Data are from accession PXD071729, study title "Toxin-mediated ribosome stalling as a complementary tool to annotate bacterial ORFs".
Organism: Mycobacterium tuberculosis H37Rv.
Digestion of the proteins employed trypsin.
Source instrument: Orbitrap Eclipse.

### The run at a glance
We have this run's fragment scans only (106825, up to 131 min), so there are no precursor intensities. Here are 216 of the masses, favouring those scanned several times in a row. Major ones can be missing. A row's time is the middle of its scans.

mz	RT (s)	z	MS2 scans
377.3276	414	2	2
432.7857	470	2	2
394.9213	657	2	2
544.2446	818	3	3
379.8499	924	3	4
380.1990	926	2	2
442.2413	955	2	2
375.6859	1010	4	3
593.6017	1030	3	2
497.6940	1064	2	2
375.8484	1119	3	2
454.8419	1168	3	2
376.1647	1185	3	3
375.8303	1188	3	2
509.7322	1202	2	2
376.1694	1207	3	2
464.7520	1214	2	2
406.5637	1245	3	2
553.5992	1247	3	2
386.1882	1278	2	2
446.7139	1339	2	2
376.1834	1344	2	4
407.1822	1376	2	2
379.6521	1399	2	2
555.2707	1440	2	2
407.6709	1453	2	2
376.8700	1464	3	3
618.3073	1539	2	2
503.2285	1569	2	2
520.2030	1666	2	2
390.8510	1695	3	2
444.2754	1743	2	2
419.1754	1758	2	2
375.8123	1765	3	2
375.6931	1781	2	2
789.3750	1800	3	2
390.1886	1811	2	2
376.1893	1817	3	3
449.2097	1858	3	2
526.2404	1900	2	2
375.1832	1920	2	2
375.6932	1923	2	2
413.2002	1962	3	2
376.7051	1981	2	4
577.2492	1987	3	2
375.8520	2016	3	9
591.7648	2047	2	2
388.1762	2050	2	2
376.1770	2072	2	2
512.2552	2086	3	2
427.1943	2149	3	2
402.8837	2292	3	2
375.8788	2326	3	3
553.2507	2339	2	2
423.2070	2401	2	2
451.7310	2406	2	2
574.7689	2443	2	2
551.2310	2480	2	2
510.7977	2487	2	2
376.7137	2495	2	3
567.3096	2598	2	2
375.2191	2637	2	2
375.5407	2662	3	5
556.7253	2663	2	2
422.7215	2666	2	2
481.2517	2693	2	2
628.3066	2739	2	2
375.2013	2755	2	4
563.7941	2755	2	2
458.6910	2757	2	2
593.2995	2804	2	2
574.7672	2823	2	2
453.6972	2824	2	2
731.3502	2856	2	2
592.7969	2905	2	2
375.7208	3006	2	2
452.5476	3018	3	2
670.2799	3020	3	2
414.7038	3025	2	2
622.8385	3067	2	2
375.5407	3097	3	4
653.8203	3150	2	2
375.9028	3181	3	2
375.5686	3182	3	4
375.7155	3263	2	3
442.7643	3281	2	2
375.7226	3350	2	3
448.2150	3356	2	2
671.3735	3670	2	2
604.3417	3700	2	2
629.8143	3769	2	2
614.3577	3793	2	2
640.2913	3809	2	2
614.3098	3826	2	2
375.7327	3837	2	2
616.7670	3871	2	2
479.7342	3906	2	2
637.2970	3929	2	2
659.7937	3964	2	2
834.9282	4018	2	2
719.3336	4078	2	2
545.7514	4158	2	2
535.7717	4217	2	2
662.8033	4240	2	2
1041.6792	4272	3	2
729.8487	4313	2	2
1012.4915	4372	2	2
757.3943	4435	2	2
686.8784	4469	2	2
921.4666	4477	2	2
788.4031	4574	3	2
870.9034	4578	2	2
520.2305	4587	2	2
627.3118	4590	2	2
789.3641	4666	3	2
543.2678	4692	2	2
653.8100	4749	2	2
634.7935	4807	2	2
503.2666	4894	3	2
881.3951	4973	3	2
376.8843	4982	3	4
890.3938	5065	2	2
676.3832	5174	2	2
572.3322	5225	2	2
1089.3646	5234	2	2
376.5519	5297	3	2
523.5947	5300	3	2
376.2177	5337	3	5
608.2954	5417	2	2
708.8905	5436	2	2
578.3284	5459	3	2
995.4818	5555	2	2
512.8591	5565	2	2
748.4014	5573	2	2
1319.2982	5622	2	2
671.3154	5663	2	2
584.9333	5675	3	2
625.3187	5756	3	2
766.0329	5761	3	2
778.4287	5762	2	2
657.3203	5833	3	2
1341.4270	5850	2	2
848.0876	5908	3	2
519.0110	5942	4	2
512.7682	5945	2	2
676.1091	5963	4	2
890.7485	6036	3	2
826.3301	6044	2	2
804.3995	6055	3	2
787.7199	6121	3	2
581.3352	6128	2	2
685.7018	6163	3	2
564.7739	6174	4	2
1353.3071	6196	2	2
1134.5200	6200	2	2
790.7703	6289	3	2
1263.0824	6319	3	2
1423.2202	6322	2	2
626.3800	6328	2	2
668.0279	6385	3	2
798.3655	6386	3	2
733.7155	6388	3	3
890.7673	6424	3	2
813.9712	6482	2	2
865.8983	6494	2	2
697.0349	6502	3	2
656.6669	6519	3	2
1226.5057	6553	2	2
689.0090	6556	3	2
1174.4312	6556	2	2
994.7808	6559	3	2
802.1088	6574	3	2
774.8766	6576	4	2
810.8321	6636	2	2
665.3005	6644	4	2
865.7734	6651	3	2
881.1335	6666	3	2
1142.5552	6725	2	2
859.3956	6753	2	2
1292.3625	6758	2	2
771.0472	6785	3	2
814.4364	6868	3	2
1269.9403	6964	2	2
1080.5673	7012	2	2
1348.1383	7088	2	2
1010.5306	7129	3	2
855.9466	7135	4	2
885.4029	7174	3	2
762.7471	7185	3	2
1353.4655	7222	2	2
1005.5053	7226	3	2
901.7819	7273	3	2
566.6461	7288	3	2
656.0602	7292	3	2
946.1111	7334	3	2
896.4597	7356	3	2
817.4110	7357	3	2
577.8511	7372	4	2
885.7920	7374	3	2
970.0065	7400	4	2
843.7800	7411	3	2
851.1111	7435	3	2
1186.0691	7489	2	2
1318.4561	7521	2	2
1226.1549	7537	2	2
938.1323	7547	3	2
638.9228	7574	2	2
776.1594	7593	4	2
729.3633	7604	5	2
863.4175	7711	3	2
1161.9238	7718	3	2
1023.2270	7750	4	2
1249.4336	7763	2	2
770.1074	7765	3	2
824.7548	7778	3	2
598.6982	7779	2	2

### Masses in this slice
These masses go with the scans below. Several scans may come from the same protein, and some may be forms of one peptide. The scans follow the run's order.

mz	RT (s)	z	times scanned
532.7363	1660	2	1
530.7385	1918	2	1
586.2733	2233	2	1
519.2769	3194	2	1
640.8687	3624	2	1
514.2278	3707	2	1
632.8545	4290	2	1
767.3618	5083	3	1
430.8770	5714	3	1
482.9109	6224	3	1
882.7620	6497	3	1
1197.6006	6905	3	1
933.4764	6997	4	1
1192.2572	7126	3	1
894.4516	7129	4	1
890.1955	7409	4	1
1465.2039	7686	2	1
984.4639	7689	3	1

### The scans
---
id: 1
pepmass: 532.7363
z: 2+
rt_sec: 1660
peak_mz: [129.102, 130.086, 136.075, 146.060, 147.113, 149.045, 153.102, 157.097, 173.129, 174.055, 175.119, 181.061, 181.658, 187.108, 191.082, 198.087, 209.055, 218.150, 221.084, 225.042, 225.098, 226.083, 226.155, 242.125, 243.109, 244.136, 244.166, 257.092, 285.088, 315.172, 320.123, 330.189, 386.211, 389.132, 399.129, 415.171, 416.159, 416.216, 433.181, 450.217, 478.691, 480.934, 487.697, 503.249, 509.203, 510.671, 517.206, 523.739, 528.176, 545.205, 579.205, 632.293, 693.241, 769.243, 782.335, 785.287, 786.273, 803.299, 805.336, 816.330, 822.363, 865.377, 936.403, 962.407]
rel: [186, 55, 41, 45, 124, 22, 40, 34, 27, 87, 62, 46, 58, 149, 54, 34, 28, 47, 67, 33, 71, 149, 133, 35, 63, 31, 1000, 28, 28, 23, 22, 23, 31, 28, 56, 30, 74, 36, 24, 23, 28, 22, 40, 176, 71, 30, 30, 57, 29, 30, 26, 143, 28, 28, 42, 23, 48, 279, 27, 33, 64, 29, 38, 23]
Sequences that fit:
1. QNW(+3.99)ESGDPK: 90%
From: ATP synthase subunit alpha (atpA, P9WPU7)
Peak assignments: 147.113 y1 +K | 244.166 y2 +P | 416.216 y4 +GD | 503.249 y5 +S | 632.293 y6 +E | 822.363 y7 +W(+3.99) | 936.403 y8 +N | 243.109 b2 +QN | 433.181 b3 +W(+3.99) | 129.102 y1-18 | 130.086 y1-17 | 226.155 y2-18 | 805.336 y7-17 | 225.098 b2-18 | 226.083 b2-17 | 415.171 b3-18 | 416.159 b3-17 | 545.205 b4-17 | 803.299 b7-18 | 523.739 p-18^2 | 320.123 internal W(+3.99)E | 389.132 internal ESGD

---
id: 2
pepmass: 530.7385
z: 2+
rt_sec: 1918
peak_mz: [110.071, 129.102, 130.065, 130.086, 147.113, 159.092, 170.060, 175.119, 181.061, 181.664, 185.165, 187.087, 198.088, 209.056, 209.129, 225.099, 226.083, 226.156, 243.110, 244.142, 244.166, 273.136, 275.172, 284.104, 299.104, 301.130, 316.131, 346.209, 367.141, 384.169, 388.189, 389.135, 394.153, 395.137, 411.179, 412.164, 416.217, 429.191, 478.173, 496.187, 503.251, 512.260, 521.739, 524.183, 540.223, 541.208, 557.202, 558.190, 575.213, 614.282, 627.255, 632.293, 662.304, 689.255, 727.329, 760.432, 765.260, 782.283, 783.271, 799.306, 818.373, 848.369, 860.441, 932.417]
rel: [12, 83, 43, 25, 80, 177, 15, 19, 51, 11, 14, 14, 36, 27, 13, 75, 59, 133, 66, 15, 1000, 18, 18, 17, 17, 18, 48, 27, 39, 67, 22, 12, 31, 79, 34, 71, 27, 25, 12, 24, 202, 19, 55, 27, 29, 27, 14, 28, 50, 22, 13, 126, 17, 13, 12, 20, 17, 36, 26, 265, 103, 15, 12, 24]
Compared with scan 1, the neutral mass is about 4.00 Da lighter. Recurring here: that scan's b2, y1, y2, y4, y5 and y6. Moved by the same mass: that scan's b3 to 429.191, y7 to 818.373, y8 to 932.417.
Sequences that fit:
1. QNWESGDPK: 99%
From: ATP synthase subunit alpha (atpA, P9WPU7)
Peak assignments: 147.113 y1 +K | 244.166 y2 +P | 416.217 y4 +GD | 503.251 y5 +S | 632.293 y6 +E | 818.373 y7 +W | 932.417 y8 +N | 243.110 b2 +QN | 429.191 b3 +W | 129.102 y1-18 | 130.086 y1-17 | 226.156 y2-18 | 614.282 y6-18 | 225.099 b2-18 | 226.083 b2-17 | 411.179 b3-18 | 412.164 b3-17 | 540.223 b4-18 | 541.208 b4-17 | 627.255 b5-18 | 799.306 b7-18 | 521.739 p-18^2 | 273.136 internal NW-28 | 301.130 internal NW | 316.131 internal WE | 389.135 internal ESGD | 159.092 imm(W)

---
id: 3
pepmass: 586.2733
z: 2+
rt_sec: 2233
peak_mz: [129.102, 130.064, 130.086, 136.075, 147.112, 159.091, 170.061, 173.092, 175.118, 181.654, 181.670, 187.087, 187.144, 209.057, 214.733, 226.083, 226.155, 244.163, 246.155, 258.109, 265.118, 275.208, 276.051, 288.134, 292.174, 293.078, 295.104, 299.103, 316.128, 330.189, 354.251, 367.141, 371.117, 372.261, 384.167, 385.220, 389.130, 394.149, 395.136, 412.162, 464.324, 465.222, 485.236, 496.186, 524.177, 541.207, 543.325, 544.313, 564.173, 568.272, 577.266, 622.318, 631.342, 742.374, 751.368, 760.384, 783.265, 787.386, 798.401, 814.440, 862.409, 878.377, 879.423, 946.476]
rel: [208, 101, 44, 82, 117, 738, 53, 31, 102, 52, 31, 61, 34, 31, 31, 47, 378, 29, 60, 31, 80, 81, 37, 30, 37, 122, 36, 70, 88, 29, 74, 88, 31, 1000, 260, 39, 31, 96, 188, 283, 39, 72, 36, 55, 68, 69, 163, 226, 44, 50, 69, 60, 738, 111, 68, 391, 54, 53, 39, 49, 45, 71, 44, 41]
Sequences that fit:
1. (-17.03)-QNWESGDPKK: 99%
From: ATP synthase subunit alpha (atpA, P9WPU7)
Peak assignments: 147.112 y1 +K | 275.208 y2 +K | 372.261 y3 +P | 544.313 y5 +GD | 631.342 y6 +S | 760.384 y7 +E | 946.476 y8 +W | 226.083 b2 +(-17.03)-QN | 412.162 b3 +W | 541.207 b4 +E | 129.102 y1-18 | 130.086 y1-17 | 354.251 y3-18 | 742.374 y7-18 | 465.222 y8-17^2 | 209.057 b2-17 | 394.149 b3-18 | 395.136 b3-17 | 524.177 b4-17 | 783.265 b7-17 | 384.167 a3 | 577.266 p-18^2 | 226.155 internal PK | 288.134 internal WE-28 | 316.128 internal WE | 389.130 internal ESGD | 159.091 imm(W)

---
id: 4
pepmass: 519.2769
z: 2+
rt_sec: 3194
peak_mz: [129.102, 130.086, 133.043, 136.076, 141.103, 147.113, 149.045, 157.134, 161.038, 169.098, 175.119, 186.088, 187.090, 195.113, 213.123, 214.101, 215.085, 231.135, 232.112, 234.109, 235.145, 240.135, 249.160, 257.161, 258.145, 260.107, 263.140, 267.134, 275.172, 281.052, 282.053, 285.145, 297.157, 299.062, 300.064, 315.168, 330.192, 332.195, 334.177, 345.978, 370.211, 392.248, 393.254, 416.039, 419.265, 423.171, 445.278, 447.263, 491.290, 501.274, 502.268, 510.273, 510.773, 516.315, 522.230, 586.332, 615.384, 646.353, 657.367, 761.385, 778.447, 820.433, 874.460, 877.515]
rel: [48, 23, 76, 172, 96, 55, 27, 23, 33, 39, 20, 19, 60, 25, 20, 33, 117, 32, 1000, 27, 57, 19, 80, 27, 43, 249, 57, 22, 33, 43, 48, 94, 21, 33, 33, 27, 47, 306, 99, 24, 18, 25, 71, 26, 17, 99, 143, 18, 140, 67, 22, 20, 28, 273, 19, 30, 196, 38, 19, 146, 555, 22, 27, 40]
Sequences that fit:
1. C(+57.02)VYVAIGQK: 99%
From: ATP synthase subunit alpha (atpA, P9WPU7)
Peak assignments: 147.113 y1 +K | 275.172 y2 +Q | 332.195 y3 +G | 445.278 y4 +I | 516.315 y5 +A | 615.384 y6 +V | 778.447 y7 +Y | 877.515 y8 +V | 260.107 b2 +C(+57.02)V | 423.171 b3 +Y | 129.102 y1-18 | 130.086 y1-17 | 257.161 y2-18 | 258.145 y2-17 | 315.168 y3-17 | 133.043 a1 | 232.112 a2 | 510.273 p-18^2 | 186.088 internal GQ | 235.145 internal VY-28 | 263.140 internal VY | 334.177 internal YVA | 370.211 internal AIGQ | 447.263 internal YVAI | 136.076 imm(Y)

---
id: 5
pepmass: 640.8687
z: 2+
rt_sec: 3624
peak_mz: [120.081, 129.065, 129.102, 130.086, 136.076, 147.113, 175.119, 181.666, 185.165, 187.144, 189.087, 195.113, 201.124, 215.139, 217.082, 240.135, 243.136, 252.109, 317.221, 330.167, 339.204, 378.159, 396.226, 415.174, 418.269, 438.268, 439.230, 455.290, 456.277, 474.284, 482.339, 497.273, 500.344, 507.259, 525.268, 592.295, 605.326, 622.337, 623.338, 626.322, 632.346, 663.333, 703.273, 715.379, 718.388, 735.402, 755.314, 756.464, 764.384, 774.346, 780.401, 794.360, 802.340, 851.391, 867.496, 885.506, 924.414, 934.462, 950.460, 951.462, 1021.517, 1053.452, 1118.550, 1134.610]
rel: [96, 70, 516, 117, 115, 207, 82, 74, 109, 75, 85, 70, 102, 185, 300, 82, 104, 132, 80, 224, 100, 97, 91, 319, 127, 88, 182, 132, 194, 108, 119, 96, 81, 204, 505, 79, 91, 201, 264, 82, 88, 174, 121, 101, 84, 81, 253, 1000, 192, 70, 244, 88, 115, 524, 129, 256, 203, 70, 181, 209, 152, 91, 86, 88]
Sequences that fit:
1. (-17.03)-QGVKEPLQTGIK: 90%
From: ATP synthase subunit alpha (atpA, P9WPU7)
Peak assignments: 147.113 y1 +K | 317.221 y3 +GI | 418.269 y4 +T | 756.464 y7 +PLQ | 885.506 y8 +E | 396.226 b4 | 525.268 b5 +E | 735.402 b7 +PL | 1021.517 b10 +QTG | 1134.610 b11 +I | 129.102 y1-18 | 130.086 y1-17 | 867.496 y8-18 | 507.259 b5-18 | 718.388 b7-17 | 240.135 a3 | 497.273 a5 | 632.346 p-17^2 | 339.204 internal PLQ
Probable second peptide in the scan: NHYPQDLEC(+57.02)TAQESTK, charge 3, m/z 640.95; its peaks: 252.109 b2 | 415.174 b3 | 592.295 y5 | 663.333 y6 | 755.314 b6 | 764.384 y7 | 924.414 y8 | 1053.452 y9

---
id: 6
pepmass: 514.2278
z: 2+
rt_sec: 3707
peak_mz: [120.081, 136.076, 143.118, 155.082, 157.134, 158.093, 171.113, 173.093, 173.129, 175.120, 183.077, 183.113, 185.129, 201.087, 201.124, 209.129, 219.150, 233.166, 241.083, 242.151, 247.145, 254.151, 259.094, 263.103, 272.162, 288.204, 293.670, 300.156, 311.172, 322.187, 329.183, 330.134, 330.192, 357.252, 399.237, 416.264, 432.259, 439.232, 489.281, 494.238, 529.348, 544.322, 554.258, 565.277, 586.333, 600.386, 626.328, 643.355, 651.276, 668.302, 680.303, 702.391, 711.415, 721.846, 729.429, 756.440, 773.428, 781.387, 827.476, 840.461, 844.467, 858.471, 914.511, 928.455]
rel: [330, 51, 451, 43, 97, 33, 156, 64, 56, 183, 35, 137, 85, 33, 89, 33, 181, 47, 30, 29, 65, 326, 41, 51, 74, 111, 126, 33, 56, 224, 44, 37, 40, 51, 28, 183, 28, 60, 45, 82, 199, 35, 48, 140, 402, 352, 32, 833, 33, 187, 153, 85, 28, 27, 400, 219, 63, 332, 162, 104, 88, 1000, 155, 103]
Sequences that fit:
1. EAFDAGDFR: 90%
From: Linear primary-alkylsulfatase (Rv3762c, O69728)
Peak assignments: 175.120 y1 +R | 322.187 y2 +F | 494.238 y4 +GD | 565.277 y5 +A | 680.303 y6 +D | 201.087 b2 +EA | 158.093 y1-17 | 183.077 b2-18 | 173.093 a2 | 120.081 imm(F)
Probable second peptide in the scan: LSALGPGGLSR, charge 2, m/z 514.30; its peaks: 201.124 b2 | 272.162 b3 | 432.259 y4 | 489.281 y5 | 586.333 y6 | 643.355 y7 | 756.440 y8 | 827.476 y9 | 914.511 y10

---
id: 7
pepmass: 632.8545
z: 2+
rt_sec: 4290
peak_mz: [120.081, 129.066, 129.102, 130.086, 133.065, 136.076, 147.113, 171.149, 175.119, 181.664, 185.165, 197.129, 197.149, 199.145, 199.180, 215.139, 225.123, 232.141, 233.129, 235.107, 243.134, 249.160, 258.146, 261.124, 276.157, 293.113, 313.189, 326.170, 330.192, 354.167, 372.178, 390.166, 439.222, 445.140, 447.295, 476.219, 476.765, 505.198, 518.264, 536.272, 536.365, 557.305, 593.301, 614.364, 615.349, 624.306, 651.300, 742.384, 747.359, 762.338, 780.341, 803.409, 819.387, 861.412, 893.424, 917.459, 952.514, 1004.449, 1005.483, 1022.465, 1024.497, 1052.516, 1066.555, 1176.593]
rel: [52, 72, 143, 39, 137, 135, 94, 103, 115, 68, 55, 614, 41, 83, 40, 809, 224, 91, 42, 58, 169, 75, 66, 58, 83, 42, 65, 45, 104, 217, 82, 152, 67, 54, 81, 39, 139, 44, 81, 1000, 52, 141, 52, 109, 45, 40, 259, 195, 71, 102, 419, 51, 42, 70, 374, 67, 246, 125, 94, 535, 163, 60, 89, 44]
Sequences that fit:
1. VVNPLGQPIDGR: 90%
From: ATP synthase subunit alpha (atpA, P9WPU7)
Peak assignments: 175.119 y1 +R | 232.141 y2 +G | 557.305 y5 +PID | 742.384 y7 +GQ | 952.514 y9 +PL | 476.765 y9^2 | 199.145 b2 +VV | 313.189 b3 +N | 171.149 a2
Probable second peptide in the scan: EIELEDPYEK, charge 2, m/z 632.80; its peaks: 147.113 y1 | 243.134 b2 | 276.157 y2 | 372.178 b3 | 439.222 y3 | 536.272 y4 | 651.300 y5 | 780.341 y6 | 893.424 y7 | 1022.465 y8

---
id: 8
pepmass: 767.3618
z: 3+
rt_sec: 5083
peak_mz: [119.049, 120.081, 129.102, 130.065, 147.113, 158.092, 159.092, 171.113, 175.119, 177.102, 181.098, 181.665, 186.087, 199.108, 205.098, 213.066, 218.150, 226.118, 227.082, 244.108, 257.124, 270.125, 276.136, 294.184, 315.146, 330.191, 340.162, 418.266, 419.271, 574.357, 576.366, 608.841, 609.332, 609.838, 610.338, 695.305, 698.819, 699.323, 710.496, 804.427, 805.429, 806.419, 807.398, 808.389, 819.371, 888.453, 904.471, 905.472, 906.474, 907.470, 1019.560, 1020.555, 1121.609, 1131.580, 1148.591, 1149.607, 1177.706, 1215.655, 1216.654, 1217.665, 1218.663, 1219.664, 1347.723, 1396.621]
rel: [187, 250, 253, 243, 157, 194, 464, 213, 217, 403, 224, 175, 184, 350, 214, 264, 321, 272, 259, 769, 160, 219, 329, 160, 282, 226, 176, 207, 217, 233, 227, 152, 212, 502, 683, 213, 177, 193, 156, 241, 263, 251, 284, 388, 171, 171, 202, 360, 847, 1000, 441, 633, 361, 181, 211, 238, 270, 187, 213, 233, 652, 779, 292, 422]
Sequences that fit:
1. GFAATGGGSVVPDEHVEALDEDK: 60%
2. something unlisted: 40%
From: ATP synthase subunit alpha (atpA, P9WPU7), if the peptide is right
Peak assignments: 147.113 y1 +K | 819.371 y7 | 1396.621 y12 | 698.819 y12^2 | 205.098 b2 +GF | 276.136 b3 +A | 129.102 y1-18 | 177.102 a2 | 120.081 imm(F) | 699.323 y12^2 isotope

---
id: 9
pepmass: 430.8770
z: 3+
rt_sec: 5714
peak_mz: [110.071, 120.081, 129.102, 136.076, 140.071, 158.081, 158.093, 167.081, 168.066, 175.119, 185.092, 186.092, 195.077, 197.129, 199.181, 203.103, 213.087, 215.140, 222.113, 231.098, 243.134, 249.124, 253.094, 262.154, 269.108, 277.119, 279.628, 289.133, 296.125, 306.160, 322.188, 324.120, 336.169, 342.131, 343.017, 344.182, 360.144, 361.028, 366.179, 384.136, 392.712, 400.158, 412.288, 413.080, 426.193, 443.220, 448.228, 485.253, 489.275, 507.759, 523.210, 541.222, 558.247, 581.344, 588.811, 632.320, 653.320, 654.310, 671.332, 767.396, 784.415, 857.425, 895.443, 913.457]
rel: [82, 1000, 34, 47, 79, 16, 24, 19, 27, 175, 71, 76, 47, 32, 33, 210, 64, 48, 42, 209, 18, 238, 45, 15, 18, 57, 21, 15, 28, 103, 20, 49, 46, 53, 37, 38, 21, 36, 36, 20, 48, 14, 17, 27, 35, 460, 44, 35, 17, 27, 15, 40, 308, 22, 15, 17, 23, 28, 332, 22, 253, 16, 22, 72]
Sequences that fit:
1. FETELLDHMR: 99%
From: ATP synthase subunit alpha (atpA, P9WPU7)
Peak assignments: 175.119 y1 +R | 306.160 y2 +M | 443.220 y3 +H | 222.113 y3^2 | 558.247 y4 +D | 279.628 y4^2 | 671.332 y5 +L | 336.169 y5^2 | 784.415 y6 +L | 392.712 y6^2 | 913.457 y7 +E | 507.759 y8^2 +T | 277.119 b2 +FE | 158.093 y1-17 | 289.133 y2-17 | 426.193 y3-17 | 541.222 y4-17 | 653.320 y5-18 | 654.310 y5-17 | 767.396 y6-17 | 895.443 y7-18 | 448.228 y7-18^2 | 249.124 a2 | 203.103 internal ET-28 | 213.087 internal ET-18 | 215.140 internal EL-28 | 231.098 internal ET | 243.134 internal EL | 253.094 internal DH | 269.108 internal HM | 342.131 internal ETE-18 | 344.182 internal TEL | 360.144 internal ETE | 366.179 internal LDH | 384.136 internal DHM | 110.071 imm(H) | 120.081 imm(F)

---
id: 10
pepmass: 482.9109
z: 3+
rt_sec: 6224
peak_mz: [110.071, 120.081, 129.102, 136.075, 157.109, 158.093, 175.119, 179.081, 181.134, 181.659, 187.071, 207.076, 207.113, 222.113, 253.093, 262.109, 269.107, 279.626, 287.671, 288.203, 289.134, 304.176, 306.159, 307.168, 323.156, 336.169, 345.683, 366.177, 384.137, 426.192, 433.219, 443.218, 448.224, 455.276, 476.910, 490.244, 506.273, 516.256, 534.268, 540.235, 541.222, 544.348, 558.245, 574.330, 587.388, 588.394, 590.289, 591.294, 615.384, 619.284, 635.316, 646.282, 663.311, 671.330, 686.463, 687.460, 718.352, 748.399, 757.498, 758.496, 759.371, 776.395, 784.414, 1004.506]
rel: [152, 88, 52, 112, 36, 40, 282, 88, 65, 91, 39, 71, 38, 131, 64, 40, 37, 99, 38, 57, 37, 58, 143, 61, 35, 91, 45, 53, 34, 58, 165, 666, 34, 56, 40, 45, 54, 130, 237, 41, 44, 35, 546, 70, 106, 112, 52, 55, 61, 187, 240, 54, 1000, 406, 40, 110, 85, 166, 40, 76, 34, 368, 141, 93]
Relative to scan 9, the neutral mass is about 156.10 Da heavier. Recurring here: scan 9's y2, y3, y3^2, y4, y4^2, y5, y5^2 and y6. Moved by the same mass: that scan's b2 to 433.219 (b3 here).
Sequences that fit:
1. RFETELLDHMR: 99%
From: ATP synthase subunit alpha (atpA, P9WPU7)
Peak assignments: 175.119 y1 +R | 306.159 y2 +M | 443.218 y3 +H | 222.113 y3^2 | 558.245 y4 +D | 279.626 y4^2 | 671.330 y5 +L | 336.169 y5^2 | 784.414 y6 +L | 304.176 b2 +RF | 433.219 b3 +E | 534.268 b4 +T | 663.311 b5 +E | 776.395 b6 +L | 1004.506 b8 +LD | 157.109 y1-18 | 158.093 y1-17 | 289.134 y2-17 | 426.192 y3-17 | 540.235 y4-18 | 541.222 y4-17 | 448.224 y7-18^2 | 516.256 b4-18 | 646.282 b5-17 | 323.156 b5-18^2 | 759.371 b6-17 | 506.273 a4 | 635.316 a5 | 748.399 a6 | 476.910 p-18^3 | 253.093 internal DH | 269.107 internal HM | 366.177 internal LDH | 110.071 imm(H) | 120.081 imm(F)
Probable second peptide in the scan: AFRDEVLAAINVK, charge 3, m/z 482.61; its peaks: 490.244 b4 | 544.348 y5 | 615.384 y6 | 619.284 b5 | 718.352 b6

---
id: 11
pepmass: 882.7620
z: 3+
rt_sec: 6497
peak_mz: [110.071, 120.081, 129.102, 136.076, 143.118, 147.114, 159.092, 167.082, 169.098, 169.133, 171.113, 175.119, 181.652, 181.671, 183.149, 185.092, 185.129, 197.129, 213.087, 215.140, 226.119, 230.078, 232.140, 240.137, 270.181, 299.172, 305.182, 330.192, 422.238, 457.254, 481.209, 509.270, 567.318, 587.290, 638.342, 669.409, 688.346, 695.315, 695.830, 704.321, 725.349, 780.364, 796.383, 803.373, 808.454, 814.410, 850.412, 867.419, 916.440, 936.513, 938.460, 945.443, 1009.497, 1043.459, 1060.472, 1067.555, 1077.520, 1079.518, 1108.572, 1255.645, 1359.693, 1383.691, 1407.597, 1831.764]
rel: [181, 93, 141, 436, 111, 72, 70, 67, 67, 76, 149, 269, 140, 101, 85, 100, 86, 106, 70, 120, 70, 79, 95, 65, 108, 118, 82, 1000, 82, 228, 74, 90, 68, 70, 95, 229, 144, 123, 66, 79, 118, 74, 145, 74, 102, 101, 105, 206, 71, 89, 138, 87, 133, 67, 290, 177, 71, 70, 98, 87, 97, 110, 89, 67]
Sequences that fit:
1. RTLEEGGAMDYTTIVAAAASESAGFK: 90%
From: ATP synthase subunit alpha (atpA, P9WPU7)
Peak assignments: 147.114 y1 +K | 422.238 y4 +AGF | 509.270 y5 +S | 725.349 y7 +SE | 796.383 y8 +A | 867.419 y9 +A | 938.460 y10 +A | 1009.497 y11 +A | 1108.572 y12 +V | 814.410 b8 | 945.443 b9 +M | 1060.472 b10 +D | 129.102 y1-18 | 1043.459 b10-17 | 1407.597 b13-18 | 704.321 b13-18^2 | 120.081 imm(F) | 136.076 imm(Y)
Probable second peptide in the scan: IGVLGAGMMGAGIAYVSAK, charge 2, m/z 883.47; its peaks: 171.113 b2 | 270.181 b3 | 305.182 y3 | 567.318 y5 | 808.454 y8 | 936.513 y10 | 1067.555 y11

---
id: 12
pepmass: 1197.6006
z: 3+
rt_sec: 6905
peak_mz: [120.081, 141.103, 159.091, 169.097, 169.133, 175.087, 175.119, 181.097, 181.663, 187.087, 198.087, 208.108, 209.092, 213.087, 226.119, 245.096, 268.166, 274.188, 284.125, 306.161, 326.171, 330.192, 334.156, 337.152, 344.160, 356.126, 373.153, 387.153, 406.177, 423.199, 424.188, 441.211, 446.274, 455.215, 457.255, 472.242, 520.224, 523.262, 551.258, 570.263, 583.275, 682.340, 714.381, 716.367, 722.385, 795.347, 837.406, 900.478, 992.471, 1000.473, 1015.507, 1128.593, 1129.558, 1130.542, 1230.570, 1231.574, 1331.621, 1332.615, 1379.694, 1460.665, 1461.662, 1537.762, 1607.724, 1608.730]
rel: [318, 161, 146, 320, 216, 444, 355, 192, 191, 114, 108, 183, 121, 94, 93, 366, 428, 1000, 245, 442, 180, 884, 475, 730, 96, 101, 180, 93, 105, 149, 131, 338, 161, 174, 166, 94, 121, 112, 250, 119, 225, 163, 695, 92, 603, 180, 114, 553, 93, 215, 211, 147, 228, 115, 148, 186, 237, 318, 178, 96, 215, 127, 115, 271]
Sequences that fit:
1. QPQSQPM(+15.99)PVEEQVVSIFLGTGGHLDSVPVEDVR: 90%
From: ATP synthase subunit alpha (atpA, P9WPU7)
Peak assignments: 175.119 y1 +R | 274.188 y2 +V | 714.381 y6 | 900.478 y8 +SV | 1015.507 y9 +D | 1128.593 y10 +L | 1379.694 y13 +GGH | 1537.762 y15 +GT | 226.119 b2 +QP | 441.211 b4 +QS | 208.108 b2-18 | 209.092 b2-17 | 337.152 b3-17 | 423.199 b4-18 | 424.188 b4-17 | 551.258 b5-18 | 795.347 b7-18 | 326.171 internal PVE | 344.160 internal QSQ | 373.153 internal QPM(+15.99) | 387.153 internal EEQ | 455.215 internal PVEE | 570.263 internal PM(+15.99)PVE | 583.275 internal PVEEQ | 682.340 internal PVEEQV | 120.081 imm(F)
Probable second peptide in the scan: FWADPAVFETTEYDFETVAR, charge 2, m/z 1197.55; its peaks: 334.156 b2 | 446.274 y4 | 520.224 b4 | 722.385 y6 | 837.406 y7 | 1000.473 y8 | 1230.570 y10 | 1331.621 y11 | 1460.665 y12 | 1607.724 y13

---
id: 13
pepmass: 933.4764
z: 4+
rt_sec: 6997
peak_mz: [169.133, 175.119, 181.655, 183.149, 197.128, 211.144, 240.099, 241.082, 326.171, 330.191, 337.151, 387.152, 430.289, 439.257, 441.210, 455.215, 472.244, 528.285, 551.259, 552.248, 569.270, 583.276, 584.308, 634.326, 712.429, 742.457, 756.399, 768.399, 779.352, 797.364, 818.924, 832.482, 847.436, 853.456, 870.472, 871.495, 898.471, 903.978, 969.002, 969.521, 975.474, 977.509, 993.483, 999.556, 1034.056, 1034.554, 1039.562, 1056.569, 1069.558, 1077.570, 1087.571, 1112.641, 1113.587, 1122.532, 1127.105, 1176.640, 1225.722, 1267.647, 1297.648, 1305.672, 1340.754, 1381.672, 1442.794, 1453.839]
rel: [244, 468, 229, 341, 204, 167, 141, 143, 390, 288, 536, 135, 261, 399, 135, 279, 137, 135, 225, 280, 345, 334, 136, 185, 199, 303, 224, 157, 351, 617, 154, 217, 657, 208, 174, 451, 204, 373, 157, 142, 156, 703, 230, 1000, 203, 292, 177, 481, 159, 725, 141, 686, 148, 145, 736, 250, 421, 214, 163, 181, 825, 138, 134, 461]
Sequences that fit:
1. QPQSQPMPVEEQVVSIFLGTGGHLDSVPVEDVRR: 99%
From: ATP synthase subunit alpha (atpA, P9WPU7)
Peak assignments: 175.119 y1 +R | 430.289 y3 +VR | 870.472 y7 | 1056.569 y9 +SV | 768.399 y14^2 | 818.924 y15^2 +T | 847.436 y16^2 +G | 903.978 y17^2 +L | 977.509 y18^2 +F | 1034.056 y19^2 +I | 1077.570 y20^2 +S | 1127.105 y21^2 +V | 1176.640 y22^2 +V | 441.210 b4 | 569.270 b5 +Q | 797.364 b7 +PM | 993.483 b9 +PV | 1122.532 b10 +E | 1381.672 b26^2 | 528.285 y4-17 | 756.399 y6-17 | 853.456 y7-17 | 1039.562 y9-17 | 969.002 y18-17^2 | 337.151 b3-17 | 551.259 b5-18 | 552.248 b5-17 | 779.352 b7-18 | 975.474 b9-18 | 169.133 internal PV-28 | 197.128 internal PV | 326.171 internal PVE | 387.152 internal EEQ | 455.215 internal PVEE | 583.276 internal PVEEQ | 1034.554 y19^2 isotope

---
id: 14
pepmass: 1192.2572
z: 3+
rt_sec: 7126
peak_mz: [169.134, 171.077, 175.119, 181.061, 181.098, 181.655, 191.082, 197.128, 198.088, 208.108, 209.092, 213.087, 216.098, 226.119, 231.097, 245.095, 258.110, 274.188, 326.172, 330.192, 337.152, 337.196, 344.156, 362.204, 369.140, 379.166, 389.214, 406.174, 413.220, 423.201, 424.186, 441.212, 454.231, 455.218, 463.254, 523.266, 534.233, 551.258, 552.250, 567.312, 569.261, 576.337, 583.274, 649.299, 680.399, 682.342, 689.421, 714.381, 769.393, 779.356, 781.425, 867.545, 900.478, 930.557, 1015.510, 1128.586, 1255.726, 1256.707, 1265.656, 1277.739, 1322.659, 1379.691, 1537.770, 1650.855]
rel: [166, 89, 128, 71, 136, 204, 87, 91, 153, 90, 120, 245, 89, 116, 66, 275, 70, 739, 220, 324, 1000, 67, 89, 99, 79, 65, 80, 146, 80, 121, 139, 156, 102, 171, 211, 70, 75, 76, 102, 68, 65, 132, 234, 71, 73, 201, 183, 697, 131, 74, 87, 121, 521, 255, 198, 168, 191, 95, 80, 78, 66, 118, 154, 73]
Relative to scan 12, this peptide measures about 16.03 Da lighter. Recurring here: that scan's y1, y2, y6, y8, y9, y10, y13 and y15.
Sequences that fit:
1. QPQSQPMPVEEQVVSIFLGTGGHLDSVPVEDVR: 90%
From: ATP synthase subunit alpha (atpA, P9WPU7)
Peak assignments: 175.119 y1 +R | 274.188 y2 +V | 389.214 y3 +D | 714.381 y6 +PVE | 900.478 y8 +SV | 1015.510 y9 +D | 1128.586 y10 +L | 1265.656 y11 +H | 1322.659 y12 +G | 1379.691 y13 +G | 1537.770 y15 +GT | 769.393 y15^2 | 1650.855 y16 +L | 226.119 b2 +QP | 441.212 b4 +QS | 569.261 b5 +Q | 208.108 b2-18 | 209.092 b2-17 | 337.152 b3-17 | 423.201 b4-18 | 424.186 b4-17 | 551.258 b5-18 | 552.250 b5-17 | 649.299 b6-17 | 779.356 b7-18 | 169.134 internal PV-28 | 197.128 internal PV | 198.088 internal QS-18 | 216.098 internal QS | 258.110 internal EQ | 326.172 internal PVE | 344.156 internal QSQ | 455.218 internal PVEE | 583.274 internal PVEEQ | 682.342 internal PVEEQV

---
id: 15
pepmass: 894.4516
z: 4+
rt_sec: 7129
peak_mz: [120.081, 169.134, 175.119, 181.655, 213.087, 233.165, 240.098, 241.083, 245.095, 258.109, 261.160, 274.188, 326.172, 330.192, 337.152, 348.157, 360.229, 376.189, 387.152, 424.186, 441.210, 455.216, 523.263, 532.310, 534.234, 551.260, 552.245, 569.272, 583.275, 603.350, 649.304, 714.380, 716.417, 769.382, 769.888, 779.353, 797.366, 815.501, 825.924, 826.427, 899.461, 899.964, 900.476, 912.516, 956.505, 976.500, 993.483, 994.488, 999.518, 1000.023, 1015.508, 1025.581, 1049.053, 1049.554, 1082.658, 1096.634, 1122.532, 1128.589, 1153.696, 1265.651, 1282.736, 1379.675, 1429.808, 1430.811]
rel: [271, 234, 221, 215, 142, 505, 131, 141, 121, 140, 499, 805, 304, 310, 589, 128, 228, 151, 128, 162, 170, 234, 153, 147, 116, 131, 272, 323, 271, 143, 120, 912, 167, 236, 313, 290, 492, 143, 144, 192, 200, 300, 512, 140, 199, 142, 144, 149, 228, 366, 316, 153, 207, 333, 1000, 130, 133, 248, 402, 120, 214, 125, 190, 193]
The same neutral mass as scan 14, at another charge and at about the same time. Recurring here: that scan's y1, y2, y6, y8, y9, y10, y11 and y15^2.
Sequences that fit:
1. QPQSQPMPVEEQVVSIFLGTGGHLDSVPVEDVR: 99%
From: ATP synthase subunit alpha (atpA, P9WPU7)
Peak assignments: 175.119 y1 +R | 274.188 y2 +V | 714.380 y6 | 900.476 y8 +SV | 1015.508 y9 +D | 1128.589 y10 +L | 1265.651 y11 +H | 769.382 y15^2 | 825.924 y16^2 +L | 899.461 y17^2 +F | 999.518 y19^2 +SI | 1049.053 y20^2 +V | 441.210 b4 | 569.272 b5 +Q | 797.366 b7 +PM | 993.483 b9 +PV | 1122.532 b10 +E | 337.152 b3-17 | 424.186 b4-17 | 551.260 b5-18 | 552.245 b5-17 | 779.353 b7-18 | 240.098 internal EQ-18 | 258.109 internal EQ | 326.172 internal PVE | 387.152 internal EEQ | 455.216 internal PVEE | 583.275 internal PVEEQ | 120.081 imm(F) | 769.888 y15^2 isotope | 826.427 y16^2 isotope | 899.964 y17^2 isotope | 994.488 b9 isotope | 1000.023 y19^2 isotope | 1049.554 y20^2 isotope
Probable second peptide in the scan: FIVFEAPAVVLATGGIGK, charge 2, m/z 895.02; its peaks: 261.160 b2 | 360.229 b3 | 532.310 y6 | 603.350 y7 | 815.501 y9 | 1082.658 y12 | 1153.696 y13 | 1282.736 y14 | 1429.808 y15

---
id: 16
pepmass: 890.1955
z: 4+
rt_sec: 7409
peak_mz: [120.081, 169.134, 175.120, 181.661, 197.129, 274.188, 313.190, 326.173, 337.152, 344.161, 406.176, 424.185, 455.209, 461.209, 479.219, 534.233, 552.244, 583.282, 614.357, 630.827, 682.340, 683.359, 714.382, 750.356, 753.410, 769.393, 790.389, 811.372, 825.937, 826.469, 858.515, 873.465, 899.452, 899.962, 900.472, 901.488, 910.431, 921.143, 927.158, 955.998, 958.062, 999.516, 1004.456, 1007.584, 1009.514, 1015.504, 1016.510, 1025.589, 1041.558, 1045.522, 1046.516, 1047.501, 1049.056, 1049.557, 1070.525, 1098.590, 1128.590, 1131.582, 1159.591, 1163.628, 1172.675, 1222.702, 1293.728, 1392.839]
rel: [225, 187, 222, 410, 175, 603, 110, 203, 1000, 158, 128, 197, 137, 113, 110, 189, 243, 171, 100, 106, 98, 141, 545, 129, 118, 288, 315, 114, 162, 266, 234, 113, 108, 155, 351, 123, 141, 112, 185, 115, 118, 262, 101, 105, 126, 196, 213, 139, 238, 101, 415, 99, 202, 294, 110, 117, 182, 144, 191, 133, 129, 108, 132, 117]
Compared with scan 14, this peptide measures about 17.00 Da lighter. Recurring here: that scan's y1, y2, y6, y8, y9, y10 and y15^2.
Sequences that fit:
1. (-17.03)-QPQSQPMPVEEQVVSIFLGTGGHLDSVPVEDVR: 99%
From: ATP synthase subunit alpha (atpA, P9WPU7)
Peak assignments: 175.120 y1 +R | 274.188 y2 +V | 714.382 y6 | 900.472 y8 +SV | 1015.504 y9 +D | 1128.590 y10 +L | 769.393 y15^2 | 825.937 y16^2 +L | 899.452 y17^2 +F | 955.998 y18^2 +I | 999.516 y19^2 +S | 1049.056 y20^2 +V | 1098.590 y21^2 +V | 1045.522 y29^3 | 337.152 b3 +(-17.03)-QPQ | 424.185 b4 +S | 552.244 b5 +Q | 406.176 b4-18 | 534.233 b5-18 | 169.134 internal PV-28 | 197.129 internal PV | 326.173 internal PVE | 682.340 internal PVEEQV | 120.081 imm(F) | 899.962 y17^2 isotope | 1016.510 y9 isotope | 1049.557 y20^2 isotope

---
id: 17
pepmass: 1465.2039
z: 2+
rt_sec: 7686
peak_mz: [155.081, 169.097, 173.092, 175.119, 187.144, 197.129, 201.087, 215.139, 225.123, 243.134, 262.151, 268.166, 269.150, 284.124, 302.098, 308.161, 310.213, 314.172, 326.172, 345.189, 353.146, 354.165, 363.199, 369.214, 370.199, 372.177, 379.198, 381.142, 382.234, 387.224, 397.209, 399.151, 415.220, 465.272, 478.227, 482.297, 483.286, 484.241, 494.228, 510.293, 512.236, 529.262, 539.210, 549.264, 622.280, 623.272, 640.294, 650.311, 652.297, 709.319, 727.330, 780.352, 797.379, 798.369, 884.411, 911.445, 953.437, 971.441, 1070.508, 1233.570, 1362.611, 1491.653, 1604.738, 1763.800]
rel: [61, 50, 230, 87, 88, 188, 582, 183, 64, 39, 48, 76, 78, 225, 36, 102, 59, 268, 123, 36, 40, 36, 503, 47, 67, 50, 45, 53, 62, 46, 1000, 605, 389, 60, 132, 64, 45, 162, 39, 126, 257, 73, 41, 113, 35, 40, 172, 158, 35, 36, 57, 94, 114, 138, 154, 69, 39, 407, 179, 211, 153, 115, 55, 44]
Sequences that fit:
1. AELTIPADDIQSAIEEYVSSFTADTSR: 99%
From: ATP synthase subunit alpha (atpA, P9WPU7)
Peak assignments: 175.119 y1 +R | 262.151 y2 +S | 363.199 y3 +T | 478.227 y4 +D | 549.264 y5 +A | 650.311 y6 +T | 797.379 y7 +F | 884.411 y8 +S | 971.441 y9 +S | 1070.508 y10 +V | 1233.570 y11 +Y | 1362.611 y12 +E | 1491.653 y13 +E | 1604.738 y14 +I | 201.087 b2 +AE | 314.172 b3 +L | 415.220 b4 +T | 345.189 y3-18 | 780.352 y7-17 | 953.437 y9-18 | 397.209 b4-18 | 510.293 b5-18 | 173.092 a2 | 387.224 a4 | 169.097 internal PA | 187.144 internal LT-28 | 197.129 internal LT-18 | 215.139 internal LT | 225.123 internal EL-18 | 243.134 internal EL | 284.124 internal PAD | 302.098 internal ADD | 354.165 internal IEE-18 | 372.177 internal IEE | 399.151 internal PADD | 512.236 internal PADDI | 640.294 internal PADDIQ

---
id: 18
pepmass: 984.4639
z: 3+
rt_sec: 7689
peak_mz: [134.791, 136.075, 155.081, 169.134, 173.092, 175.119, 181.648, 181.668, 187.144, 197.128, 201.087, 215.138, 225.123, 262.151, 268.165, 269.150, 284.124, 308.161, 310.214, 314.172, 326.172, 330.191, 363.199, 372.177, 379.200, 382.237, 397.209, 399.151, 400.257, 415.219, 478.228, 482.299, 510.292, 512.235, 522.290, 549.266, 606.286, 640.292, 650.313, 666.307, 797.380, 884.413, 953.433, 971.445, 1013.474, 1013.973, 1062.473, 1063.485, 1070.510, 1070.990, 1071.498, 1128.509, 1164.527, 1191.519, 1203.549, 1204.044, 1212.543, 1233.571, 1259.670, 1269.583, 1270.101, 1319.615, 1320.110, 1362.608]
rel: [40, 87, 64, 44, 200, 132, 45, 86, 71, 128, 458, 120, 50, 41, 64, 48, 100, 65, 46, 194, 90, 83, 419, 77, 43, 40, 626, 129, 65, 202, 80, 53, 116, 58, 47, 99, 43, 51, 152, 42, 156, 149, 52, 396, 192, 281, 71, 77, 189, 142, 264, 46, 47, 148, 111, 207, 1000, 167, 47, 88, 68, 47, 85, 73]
Against scan 17, the neutral mass is about 21.98 Da heavier. The peaks in common include scan 17's y5, y6, y7, y8, y9, y10, y11 and y12.
Sequences that fit:
1. AELTIPADDIQSAIEEYVSSFTADTSR with a sodium ion in place of a proton (+21.982 Da) (unlocalised): 90%
From: ATP synthase subunit alpha (atpA, P9WPU7)
Peak assignments: 175.119 y1 +R | 262.151 y2 +S | 363.199 y3 +T | 478.228 y4 +D | 549.266 y5 +A | 650.313 y6 +T | 797.380 y7 +F | 884.413 y8 +S | 971.445 y9 +S | 1070.510 y10 +V | 1233.571 y11 +Y | 1362.608 y12 +E | 1013.474 y18^2 | 1070.990 y19^2 +D | 1128.509 y20^2 +D | 1212.543 y22^2 +PA | 1319.615 y24^2 +TI | 201.087 b2 +AE | 314.172 b3 +L | 415.219 b4 +T | 953.433 y9-18 | 1062.473 y19-17^2 | 1203.549 y22-18^2 | 1204.044 y22-17^2 | 397.209 b4-18 | 510.292 b5-18 | 173.092 a2 | 187.144 internal LT-28 | 197.128 internal LT-18 | 215.138 internal LT | 284.124 internal PAD | 399.151 internal PADD | 512.235 internal PADDI | 640.292 internal PADDIQ | 136.075 imm(Y) | 1013.973 y18^2 isotope | 1071.498 y19^2 isotope | 1320.110 y24^2 isotope

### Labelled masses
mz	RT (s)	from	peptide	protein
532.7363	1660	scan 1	QNW(+3.99)ESGDPK	atpA
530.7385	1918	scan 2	QNWESGDPK	atpA
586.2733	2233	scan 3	(-17.03)-QNWESGDPKK	atpA
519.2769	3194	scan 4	C(+57.02)VYVAIGQK	atpA
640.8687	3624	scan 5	(-17.03)-QGVKEPLQTGIK	atpA
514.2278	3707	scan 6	EAFDAGDFR	Linear primary-alkylsulfatase (O69728)
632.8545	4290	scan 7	VVNPLGQPIDGR	atpA
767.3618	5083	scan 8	GFAATGGGSVVPDEHVEALDEDK (uncertain)	atpA, if the peptide is right
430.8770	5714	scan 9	FETELLDHMR	atpA
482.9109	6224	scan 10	RFETELLDHMR	atpA
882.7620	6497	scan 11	RTLEEGGAMDYTTIVAAAASESAGFK	atpA
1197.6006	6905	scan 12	QPQSQPM(+15.99)PVEEQVVSIFLGTGGHLDSVPVEDVR	atpA
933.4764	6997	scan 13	QPQSQPMPVEEQVVSIFLGTGGHLDSVPVEDVRR	atpA
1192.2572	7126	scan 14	QPQSQPMPVEEQVVSIFLGTGGHLDSVPVEDVR	atpA
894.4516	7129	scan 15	QPQSQPMPVEEQVVSIFLGTGGHLDSVPVEDVR	atpA
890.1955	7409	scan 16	(-17.03)-QPQSQPMPVEEQVVSIFLGTGGHLDSVPVEDVR	atpA
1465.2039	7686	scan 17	AELTIPADDIQSAIEEYVSSFTADTSR	atpA
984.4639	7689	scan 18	AELTIPADDIQSAIEEYVSSFTADTSR with a sodium ion in place of a proton (+21.982 Da); the site is not settled	atpA

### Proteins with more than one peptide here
- Scans 1, 2, 3, 4, 5, 7, 9, 10, 11, 12, 13, 14, 15, 16, 17 and 18: 11 peptides of ATP synthase subunit alpha (atpA, P9WPU7). These scans cover residues 2-28, 110-121, 143-154, 191-200, 204-212, 221-246 and 433-476 of its 549 residues. Scan 8 may belong here too.